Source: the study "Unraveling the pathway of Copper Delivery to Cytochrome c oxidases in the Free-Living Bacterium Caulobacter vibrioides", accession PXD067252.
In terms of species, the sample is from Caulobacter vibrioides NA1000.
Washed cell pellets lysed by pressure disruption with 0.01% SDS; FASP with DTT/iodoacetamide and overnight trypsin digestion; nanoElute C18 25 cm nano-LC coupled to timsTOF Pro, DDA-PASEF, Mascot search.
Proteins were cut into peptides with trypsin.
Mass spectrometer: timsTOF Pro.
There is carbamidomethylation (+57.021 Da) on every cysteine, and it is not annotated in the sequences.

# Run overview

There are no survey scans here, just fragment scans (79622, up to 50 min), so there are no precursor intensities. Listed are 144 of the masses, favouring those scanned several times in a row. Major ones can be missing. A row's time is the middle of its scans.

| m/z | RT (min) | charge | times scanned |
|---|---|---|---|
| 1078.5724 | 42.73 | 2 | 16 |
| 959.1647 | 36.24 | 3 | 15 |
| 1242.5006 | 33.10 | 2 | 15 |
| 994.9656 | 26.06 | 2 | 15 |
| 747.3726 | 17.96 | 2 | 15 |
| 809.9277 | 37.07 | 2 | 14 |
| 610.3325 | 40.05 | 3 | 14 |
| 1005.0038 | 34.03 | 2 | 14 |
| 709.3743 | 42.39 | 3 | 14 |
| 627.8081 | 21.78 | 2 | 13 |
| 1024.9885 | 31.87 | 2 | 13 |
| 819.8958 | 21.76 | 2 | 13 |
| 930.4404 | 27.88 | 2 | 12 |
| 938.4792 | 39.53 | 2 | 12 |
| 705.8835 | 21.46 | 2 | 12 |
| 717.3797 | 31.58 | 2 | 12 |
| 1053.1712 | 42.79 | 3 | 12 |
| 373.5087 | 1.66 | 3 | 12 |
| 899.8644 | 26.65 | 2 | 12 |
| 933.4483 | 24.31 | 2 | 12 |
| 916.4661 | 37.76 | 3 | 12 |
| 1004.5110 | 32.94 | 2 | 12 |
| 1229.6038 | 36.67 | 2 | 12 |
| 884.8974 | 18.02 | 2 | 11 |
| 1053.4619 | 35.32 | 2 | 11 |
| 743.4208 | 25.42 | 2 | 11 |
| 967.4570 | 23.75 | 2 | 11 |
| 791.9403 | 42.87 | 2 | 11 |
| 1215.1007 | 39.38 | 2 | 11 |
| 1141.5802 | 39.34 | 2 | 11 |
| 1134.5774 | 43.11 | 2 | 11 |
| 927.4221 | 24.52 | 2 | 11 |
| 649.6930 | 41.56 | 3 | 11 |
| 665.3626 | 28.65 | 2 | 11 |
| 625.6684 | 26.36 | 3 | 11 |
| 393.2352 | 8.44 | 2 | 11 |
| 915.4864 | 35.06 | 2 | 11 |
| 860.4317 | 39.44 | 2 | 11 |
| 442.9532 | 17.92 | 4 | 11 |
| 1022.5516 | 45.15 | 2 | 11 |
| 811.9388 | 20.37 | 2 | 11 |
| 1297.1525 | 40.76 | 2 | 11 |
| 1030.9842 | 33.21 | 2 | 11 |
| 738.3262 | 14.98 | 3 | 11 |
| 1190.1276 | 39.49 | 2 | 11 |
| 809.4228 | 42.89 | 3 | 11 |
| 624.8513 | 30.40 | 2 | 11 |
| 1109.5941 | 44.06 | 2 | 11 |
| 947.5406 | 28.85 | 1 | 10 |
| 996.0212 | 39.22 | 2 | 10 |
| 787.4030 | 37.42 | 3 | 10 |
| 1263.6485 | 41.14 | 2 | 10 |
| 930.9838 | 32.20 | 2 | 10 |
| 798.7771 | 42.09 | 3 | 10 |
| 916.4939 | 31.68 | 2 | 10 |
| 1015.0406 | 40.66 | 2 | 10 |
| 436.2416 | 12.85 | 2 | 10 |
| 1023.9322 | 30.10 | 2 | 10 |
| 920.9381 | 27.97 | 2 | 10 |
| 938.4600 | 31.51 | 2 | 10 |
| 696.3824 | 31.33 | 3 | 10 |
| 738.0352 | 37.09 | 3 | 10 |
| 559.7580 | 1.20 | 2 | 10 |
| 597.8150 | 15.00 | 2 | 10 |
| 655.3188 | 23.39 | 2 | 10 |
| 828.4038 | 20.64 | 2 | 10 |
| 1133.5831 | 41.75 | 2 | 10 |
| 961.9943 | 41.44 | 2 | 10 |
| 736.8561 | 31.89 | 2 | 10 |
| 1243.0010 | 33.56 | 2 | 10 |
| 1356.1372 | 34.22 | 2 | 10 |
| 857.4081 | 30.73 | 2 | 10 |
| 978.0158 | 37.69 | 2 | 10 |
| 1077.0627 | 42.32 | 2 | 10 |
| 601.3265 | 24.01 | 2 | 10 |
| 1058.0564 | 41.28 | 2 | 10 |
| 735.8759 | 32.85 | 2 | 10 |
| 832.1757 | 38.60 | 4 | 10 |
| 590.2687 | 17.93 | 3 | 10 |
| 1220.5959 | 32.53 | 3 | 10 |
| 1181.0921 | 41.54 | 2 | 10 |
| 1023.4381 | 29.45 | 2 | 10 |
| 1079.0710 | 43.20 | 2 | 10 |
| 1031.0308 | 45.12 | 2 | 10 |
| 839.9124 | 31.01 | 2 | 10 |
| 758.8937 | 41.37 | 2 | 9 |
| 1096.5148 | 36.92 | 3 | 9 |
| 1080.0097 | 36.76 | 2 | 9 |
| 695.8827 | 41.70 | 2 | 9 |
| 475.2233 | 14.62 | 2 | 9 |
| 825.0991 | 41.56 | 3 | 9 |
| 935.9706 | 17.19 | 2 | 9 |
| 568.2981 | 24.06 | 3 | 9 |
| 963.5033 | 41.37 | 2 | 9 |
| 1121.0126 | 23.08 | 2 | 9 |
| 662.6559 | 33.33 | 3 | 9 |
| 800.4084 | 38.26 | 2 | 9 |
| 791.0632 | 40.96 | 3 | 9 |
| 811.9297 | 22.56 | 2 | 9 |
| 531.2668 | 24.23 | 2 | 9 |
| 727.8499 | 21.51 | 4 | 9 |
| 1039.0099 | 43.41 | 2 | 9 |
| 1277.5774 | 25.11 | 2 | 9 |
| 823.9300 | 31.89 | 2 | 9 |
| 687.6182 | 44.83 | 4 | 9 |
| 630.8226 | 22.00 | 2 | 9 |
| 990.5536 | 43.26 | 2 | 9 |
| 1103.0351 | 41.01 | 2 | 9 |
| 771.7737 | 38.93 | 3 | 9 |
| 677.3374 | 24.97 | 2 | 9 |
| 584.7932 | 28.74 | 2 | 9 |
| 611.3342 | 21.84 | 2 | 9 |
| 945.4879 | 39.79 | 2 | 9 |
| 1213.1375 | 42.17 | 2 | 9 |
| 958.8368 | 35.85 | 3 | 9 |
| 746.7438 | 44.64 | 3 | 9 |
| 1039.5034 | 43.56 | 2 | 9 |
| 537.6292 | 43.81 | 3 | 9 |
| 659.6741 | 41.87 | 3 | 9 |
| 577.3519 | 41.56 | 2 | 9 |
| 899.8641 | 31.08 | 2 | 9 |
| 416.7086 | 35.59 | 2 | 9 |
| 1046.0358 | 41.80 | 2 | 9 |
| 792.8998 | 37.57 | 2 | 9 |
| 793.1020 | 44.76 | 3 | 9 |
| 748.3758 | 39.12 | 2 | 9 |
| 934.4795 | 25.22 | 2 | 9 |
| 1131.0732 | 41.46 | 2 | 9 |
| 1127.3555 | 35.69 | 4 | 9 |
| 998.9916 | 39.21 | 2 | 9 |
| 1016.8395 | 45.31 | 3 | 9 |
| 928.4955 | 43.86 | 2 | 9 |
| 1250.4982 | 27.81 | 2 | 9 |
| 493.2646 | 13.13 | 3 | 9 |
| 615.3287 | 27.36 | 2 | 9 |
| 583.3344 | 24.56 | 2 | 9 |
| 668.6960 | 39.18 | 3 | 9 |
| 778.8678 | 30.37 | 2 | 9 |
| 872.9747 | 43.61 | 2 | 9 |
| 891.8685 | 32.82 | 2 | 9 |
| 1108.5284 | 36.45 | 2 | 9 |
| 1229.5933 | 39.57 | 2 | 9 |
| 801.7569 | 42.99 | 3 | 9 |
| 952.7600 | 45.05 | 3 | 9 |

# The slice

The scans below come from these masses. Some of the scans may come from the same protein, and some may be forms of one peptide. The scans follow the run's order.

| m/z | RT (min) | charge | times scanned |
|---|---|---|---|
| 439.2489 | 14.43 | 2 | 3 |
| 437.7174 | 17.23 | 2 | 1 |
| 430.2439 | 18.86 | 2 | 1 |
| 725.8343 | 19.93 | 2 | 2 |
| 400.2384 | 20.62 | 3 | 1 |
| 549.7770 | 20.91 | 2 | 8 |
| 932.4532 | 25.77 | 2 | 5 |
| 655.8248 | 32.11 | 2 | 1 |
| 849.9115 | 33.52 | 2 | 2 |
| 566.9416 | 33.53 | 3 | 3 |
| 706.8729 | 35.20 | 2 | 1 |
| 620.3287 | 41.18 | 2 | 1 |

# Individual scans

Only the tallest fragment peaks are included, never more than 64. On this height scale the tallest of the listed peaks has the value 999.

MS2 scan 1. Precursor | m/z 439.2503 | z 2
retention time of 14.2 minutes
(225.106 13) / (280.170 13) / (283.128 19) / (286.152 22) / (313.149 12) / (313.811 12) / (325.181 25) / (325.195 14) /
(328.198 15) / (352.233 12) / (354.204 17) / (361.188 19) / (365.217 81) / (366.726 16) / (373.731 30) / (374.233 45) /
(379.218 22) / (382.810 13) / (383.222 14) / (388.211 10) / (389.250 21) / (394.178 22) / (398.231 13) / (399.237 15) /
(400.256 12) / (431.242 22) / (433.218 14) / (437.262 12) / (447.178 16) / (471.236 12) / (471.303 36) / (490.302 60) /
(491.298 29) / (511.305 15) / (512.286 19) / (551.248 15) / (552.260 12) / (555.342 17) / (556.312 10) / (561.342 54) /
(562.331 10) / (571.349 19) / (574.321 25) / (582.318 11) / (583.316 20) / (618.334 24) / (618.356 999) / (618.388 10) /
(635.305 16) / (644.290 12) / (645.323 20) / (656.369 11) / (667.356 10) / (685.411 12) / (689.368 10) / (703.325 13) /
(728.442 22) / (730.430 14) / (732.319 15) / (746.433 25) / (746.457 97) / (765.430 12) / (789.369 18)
Ranking:
1. MKGATLTR [firm, 99%]
Protein: Integration host factor subunit alpha (ihfA, B8H546)
Ions assigned: y7-NH3^2 365.217; y7^2 373.731; b4 388.211; y3 389.250; b5-H2O 471.236; y4 490.302; y5 561.342; y6 618.356; y7-H2O 728.442; y7 746.457

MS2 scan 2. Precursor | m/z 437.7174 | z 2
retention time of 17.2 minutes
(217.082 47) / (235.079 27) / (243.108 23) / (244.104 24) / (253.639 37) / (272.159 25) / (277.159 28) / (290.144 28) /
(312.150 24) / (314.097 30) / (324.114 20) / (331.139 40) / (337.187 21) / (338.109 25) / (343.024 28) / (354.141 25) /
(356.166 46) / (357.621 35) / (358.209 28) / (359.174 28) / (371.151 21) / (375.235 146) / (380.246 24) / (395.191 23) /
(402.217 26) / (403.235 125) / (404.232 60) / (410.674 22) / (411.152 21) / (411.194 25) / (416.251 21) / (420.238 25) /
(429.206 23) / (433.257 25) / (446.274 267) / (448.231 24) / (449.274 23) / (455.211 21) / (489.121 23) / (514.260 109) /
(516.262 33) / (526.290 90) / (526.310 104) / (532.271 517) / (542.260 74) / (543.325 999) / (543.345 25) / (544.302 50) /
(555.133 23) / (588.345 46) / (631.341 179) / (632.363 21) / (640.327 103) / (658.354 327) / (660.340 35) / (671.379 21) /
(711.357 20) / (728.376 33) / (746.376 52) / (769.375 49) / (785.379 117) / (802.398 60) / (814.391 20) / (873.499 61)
Ranking:
1. SEDPASIR [firm, 99%]
Protein: UDP-N-acetylmuramoyl-L-alanyl-D-glutamate--2,6-diaminopimelate ligase (murE, Q9A595)
Ions assigned: b2 217.082; int(ASI) 272.159; b3-H2O 314.097; y3-NH3 358.209; y3 375.235; b4-H2O 411.152; precursor-NH3^2 429.206; y4 446.274; y5 543.325; y6 658.354

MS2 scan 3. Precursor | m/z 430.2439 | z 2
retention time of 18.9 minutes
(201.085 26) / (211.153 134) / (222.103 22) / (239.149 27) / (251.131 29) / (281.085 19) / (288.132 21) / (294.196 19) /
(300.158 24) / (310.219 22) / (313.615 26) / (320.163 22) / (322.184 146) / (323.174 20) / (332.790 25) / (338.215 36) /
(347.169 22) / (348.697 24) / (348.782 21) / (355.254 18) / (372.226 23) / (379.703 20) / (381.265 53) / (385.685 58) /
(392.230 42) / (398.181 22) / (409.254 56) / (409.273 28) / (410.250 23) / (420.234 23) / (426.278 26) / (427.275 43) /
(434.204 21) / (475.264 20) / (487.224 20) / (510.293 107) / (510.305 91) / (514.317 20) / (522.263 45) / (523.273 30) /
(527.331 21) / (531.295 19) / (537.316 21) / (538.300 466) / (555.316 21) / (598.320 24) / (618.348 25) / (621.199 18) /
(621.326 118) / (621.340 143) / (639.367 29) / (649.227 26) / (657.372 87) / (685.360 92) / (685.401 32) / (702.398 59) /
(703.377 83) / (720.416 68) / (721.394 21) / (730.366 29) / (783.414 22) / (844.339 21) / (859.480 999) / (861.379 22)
Ranking: no peptide assigned

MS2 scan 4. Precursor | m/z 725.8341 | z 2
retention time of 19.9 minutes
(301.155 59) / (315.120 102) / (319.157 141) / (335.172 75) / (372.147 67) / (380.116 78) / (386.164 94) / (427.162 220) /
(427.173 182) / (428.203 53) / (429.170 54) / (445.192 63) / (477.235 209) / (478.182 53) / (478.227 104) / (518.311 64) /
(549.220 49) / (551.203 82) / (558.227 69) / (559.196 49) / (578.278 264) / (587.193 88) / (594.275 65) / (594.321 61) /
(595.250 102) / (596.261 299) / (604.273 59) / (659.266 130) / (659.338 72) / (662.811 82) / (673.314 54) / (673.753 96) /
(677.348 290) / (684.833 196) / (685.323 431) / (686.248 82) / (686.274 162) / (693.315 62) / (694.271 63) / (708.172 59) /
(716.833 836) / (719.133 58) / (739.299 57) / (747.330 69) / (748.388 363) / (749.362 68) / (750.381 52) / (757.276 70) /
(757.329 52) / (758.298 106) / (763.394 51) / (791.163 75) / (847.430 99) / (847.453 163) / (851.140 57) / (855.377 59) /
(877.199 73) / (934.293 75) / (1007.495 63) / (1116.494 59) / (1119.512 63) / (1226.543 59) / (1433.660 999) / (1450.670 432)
Ranking:
1. QPAM[+15.9949]CVAVTGTN[+0.9840]GK [good, 90%]
Protein: UDP-N-acetylmuramoyl-L-alanyl-D-glutamate--2,6-diaminopimelate ligase (murE, Q9A595)
Ions assigned: y3 319.157; b4-NH3 427.162; y5 477.235; int(AM[+15.9949]CV) 478.182; y6 578.278; b5-NH3 587.193; y12-H2O^2 604.273; y7-H2O 659.338; y7 677.348; b6-NH3 686.274; precursor-H2O^2 716.833; y8 748.388; y9 847.453; b8-H2O 855.377; y10 1007.495; precursor 1450.670

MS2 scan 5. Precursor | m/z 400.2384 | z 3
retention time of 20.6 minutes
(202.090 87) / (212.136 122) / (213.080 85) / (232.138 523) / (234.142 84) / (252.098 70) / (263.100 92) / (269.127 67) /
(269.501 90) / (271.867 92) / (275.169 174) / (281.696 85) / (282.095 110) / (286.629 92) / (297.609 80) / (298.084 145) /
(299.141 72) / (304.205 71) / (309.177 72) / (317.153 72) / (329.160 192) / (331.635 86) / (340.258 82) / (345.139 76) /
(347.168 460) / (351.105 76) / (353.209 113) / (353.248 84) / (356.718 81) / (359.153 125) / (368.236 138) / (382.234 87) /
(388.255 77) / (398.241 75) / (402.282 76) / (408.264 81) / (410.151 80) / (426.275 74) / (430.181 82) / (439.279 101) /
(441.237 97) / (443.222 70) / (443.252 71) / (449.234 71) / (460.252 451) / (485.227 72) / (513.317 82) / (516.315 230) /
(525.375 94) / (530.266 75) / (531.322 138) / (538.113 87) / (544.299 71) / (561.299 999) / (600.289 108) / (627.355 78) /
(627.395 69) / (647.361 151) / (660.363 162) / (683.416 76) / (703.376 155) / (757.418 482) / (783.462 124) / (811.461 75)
Ranking:
1. GKRPLMGAIGAK [good, 90%]
Protein: UDP-N-acetylmuramoyl-L-alanyl-D-glutamate--2,6-diaminopimelate ligase (murE, Q9A595)
Ions assigned: y3 275.169; y4 388.255; b4 439.279; y6 516.315; y7 647.361; b6 683.416; a8 783.462; b8 811.461

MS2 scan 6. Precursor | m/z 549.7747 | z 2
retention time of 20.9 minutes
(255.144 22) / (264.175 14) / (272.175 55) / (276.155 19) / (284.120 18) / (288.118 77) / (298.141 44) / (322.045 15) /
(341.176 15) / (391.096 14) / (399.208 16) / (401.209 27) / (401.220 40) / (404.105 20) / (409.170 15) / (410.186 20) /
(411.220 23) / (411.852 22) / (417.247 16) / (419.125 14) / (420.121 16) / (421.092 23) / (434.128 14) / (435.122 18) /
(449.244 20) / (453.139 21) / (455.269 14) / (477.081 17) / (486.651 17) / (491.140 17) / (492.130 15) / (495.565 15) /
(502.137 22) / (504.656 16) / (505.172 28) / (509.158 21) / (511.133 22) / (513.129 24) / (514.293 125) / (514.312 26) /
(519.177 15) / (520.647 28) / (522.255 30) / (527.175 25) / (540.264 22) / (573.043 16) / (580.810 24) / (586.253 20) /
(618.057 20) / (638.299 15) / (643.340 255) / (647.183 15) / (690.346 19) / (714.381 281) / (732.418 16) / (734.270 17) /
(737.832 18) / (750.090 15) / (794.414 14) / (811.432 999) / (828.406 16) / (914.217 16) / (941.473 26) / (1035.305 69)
Ranking:
1. TGEPAEIEPR [firm, 99%]
Protein: Integration host factor subunit alpha (ihfA, B8H546)
Ions assigned: y2-NH3 255.144; y2 272.175; b3 288.118; int(EPA) 298.141; y3 401.209; y4 514.293; int(PAEIE) 540.264; y5 643.340; y6 714.381; y7-NH3 794.414; y7 811.432

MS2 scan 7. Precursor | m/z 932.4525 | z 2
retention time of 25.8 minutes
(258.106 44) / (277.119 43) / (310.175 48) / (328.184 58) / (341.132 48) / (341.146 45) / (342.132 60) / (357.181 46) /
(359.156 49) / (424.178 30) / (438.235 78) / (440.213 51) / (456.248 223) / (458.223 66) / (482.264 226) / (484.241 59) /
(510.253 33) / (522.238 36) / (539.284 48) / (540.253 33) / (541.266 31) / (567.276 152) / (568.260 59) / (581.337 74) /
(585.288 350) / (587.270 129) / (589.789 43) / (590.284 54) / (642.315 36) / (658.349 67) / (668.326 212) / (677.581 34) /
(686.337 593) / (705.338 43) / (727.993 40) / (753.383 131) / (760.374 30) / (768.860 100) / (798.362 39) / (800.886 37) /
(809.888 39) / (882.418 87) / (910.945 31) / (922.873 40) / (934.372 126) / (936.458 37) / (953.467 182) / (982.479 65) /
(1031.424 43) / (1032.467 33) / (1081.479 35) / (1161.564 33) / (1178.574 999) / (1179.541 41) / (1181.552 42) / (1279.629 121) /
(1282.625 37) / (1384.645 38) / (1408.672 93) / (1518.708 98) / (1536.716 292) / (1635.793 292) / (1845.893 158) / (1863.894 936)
Ranking:
1. EVVQETPQAEDGVTYAK [firm, 99%]
Protein: Methionyl-tRNA formyltransferase (fmt, B8GYF1)
Ions assigned: b3-H2O 310.175; b3 328.184; int(QET-H2O) 341.146; int(VQE) 357.181; int(QET) 359.156; b4-H2O 438.235; b4 456.248; int(VQET) 458.223; y4 482.264; y10^2 541.266; b5-H2O 567.276; b5-NH3 568.260; y5 581.337; b5 585.288; y11^2 589.789; b6-H2O 668.326; b6 686.337; y7 753.383; y14^2 768.860; y15-NH3^2 809.888; y8 882.418; y9 953.467; b9 982.479; y11-NH3 1161.564; y11 1178.574; y12 1279.629; y13 1408.672; y14-H2O 1518.708; y14 1536.716; y15 1635.793; precursor 1863.894

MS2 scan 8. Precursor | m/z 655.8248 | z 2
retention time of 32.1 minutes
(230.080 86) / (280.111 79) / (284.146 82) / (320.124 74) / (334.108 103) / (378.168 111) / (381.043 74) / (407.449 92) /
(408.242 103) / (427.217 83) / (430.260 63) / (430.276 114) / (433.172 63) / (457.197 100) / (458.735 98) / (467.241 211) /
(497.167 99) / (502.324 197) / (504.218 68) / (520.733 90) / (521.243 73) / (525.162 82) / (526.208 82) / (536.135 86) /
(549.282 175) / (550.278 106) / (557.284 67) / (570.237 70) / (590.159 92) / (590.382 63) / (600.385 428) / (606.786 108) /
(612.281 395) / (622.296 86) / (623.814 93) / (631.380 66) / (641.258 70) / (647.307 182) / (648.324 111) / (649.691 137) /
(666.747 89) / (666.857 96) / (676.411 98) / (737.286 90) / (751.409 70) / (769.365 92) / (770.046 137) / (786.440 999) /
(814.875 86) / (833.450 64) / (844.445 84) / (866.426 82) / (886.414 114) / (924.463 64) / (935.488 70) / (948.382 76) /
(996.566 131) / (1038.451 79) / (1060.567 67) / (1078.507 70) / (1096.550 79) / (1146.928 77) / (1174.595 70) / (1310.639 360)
Ranking:
1. VDYM[+15.9949]ADVAGVVR [good, 90%]
Protein: Porin (CCNA_02982, A0A0H3CBY4)
Ions assigned: int(M[+15.9949]AD) 334.108; b3 378.168; y4 430.276; y9-NH3^2 458.735; y9^2 467.241; int(DYM[+15.9949]A) 497.167; y6 600.385; precursor-NH3^2 647.307; y8 786.440; y10 1096.550; precursor 1310.639

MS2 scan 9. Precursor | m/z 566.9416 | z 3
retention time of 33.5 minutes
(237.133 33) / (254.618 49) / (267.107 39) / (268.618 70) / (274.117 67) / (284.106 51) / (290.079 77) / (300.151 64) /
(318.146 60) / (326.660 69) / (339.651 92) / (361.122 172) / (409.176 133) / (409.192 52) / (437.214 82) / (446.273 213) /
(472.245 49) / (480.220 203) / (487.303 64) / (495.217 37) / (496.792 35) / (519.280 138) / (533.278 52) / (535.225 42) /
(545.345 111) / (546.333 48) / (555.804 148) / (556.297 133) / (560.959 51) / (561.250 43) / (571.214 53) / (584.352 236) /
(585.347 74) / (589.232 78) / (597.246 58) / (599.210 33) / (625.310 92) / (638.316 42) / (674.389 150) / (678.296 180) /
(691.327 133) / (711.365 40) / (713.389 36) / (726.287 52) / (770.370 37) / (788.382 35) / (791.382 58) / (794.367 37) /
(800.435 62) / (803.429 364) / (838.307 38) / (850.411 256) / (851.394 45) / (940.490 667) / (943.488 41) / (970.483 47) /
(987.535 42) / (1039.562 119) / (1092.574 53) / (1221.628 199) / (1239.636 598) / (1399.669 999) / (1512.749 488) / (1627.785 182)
Ranking:
1. ADLCEAVHEEVGLTR [firm, 99%]
Protein: Integration host factor subunit alpha (ihfA, B8H546)
Ions assigned: int(CEA) 361.122; int(EAVH) 437.214; y4 446.273; y5 545.345; y10^2 555.804; b5-H2O 571.214; b5 589.232; y6 674.389; y12-H2O^2 691.327; y7 803.429; y8 940.490; y9 1039.562; y10-H2O 1092.574; y11-H2O 1221.628; y11 1239.636; y12 1399.669; y13 1512.749; y14 1627.785
Another precursor seems to contribute: MAAHITYLSEPALQR/3 at m/z 567.63, with y4 487.303; y5 584.352; b7 788.382; y7 800.435

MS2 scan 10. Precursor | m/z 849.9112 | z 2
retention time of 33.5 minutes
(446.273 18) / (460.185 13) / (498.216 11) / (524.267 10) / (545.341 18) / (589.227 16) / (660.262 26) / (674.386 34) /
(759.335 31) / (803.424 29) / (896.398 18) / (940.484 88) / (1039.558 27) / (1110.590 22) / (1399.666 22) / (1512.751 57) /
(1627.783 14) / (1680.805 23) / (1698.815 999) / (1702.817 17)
Same neutral mass as scan 9, at another charge and at about the same time. Shared peaks include scan 9's y5, y6, y7, y8, y9, y12, y13 and y14.
Ranking:
1. ADLCEAVHEEVGLTR [firm, 99%]
Protein: Integration host factor subunit alpha (ihfA, B8H546)
Ions assigned: y4 446.273; b4 460.185; y5 545.341; b5 589.227; b6 660.262; y6 674.386; b7 759.335; y7 803.424; b8 896.398; y8 940.484; y9 1039.558; y10 1110.590; y12 1399.666; y13 1512.751; y14 1627.783; precursor 1698.815

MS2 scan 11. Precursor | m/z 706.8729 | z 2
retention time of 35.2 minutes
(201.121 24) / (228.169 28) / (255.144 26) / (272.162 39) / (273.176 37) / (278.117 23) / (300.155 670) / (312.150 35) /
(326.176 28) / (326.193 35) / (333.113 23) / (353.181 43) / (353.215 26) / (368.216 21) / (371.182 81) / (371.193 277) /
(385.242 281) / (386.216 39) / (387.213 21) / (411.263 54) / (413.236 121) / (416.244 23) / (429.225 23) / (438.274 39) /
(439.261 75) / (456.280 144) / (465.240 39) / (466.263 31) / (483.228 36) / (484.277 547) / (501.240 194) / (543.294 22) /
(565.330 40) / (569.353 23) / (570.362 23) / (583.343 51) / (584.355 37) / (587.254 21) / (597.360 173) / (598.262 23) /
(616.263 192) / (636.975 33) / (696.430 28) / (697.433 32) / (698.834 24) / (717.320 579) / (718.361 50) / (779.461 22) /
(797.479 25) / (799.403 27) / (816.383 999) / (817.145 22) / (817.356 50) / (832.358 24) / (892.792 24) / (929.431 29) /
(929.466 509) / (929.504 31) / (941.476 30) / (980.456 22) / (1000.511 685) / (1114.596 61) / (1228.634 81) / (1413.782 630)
Ranking:
1. LADIAIVTDDNPR [good, 95%]
Protein: UDP-N-acetylmuramoyl-L-alanyl-D-glutamate--2,6-diaminopimelate ligase (murE, Q9A595)
Ions assigned: y2-NH3 255.144; a3 272.162; b3 300.155; int(ADIA) 371.193; a4 385.242; y3 386.216; b4 413.236; a5 456.280; y8^2 465.240; b5-H2O 466.263; y4-H2O 483.228; b5 484.277; y4 501.240; b6 597.360; y5-H2O 598.262; y5 616.263; b7 696.430; y6 717.320; b8-H2O 779.461; b8 797.479; y7 816.383; y8 929.466; y9 1000.511; y11 1228.634

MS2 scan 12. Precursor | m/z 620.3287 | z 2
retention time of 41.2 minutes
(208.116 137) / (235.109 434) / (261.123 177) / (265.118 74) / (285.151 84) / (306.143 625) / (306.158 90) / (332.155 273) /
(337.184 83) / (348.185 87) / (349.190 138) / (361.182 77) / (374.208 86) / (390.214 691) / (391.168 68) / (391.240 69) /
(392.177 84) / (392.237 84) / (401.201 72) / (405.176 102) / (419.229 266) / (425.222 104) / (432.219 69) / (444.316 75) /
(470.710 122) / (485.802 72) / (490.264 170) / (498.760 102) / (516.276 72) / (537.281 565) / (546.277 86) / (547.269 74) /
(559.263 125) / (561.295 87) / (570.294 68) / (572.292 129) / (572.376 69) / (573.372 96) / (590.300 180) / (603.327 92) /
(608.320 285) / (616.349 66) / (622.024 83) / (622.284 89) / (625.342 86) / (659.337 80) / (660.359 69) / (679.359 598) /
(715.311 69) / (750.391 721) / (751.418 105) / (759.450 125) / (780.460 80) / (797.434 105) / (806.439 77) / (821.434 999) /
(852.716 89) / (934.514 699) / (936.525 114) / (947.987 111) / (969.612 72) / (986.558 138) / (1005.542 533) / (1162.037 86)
Ranking:
1. AYALAAAAFWGK [firm, 99%]
Protein: UDP-N-acetylmuramoyl-L-alanyl-D-glutamate--2,6-diaminopimelate ligase (murE, Q9A595)
Ions assigned: b2 235.109; b3 306.143; y3 390.214; b4 419.229; b5 490.264; y4 537.281; b6 561.295; y5 608.320; y6 679.359; y7 750.391; y8 821.434; y9 934.514; y10 1005.542

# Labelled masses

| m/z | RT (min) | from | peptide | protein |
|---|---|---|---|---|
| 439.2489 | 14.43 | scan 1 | MKGATLTR | ihfA |
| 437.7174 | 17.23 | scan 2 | SEDPASIR | murE |
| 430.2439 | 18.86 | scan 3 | not assigned | - |
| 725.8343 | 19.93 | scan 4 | QPAM[+15.9949]CVAVTGTN[+0.9840]GK | murE |
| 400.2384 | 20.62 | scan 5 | GKRPLMGAIGAK | murE |
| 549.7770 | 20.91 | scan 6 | TGEPAEIEPR | ihfA |
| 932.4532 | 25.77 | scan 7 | EVVQETPQAEDGVTYAK | fmt |
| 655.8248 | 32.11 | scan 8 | VDYM[+15.9949]ADVAGVVR | Porin (A0A0H3CBY4) |
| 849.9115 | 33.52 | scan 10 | ADLCEAVHEEVGLTR | ihfA |
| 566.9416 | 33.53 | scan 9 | ADLCEAVHEEVGLTR | ihfA |
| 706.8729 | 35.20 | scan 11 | LADIAIVTDDNPR | murE |
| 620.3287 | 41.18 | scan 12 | AYALAAAAFWGK | murE |

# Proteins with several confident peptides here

- Scans 1, 6, 9 and 10: 3 peptides of Integration host factor subunit alpha (ihfA, B8H546). These scans cover residues 1-23 and 70-79 of its 100 residues.
- Scans 2, 4, 5, 11 and 12: 5 peptides of UDP-N-acetylmuramoyl-L-alanyl-D-glutamate--2,6-diaminopimelate ligase (murE, Q9A595). These scans cover residues 83-108 and 386-418 of its 486 residues.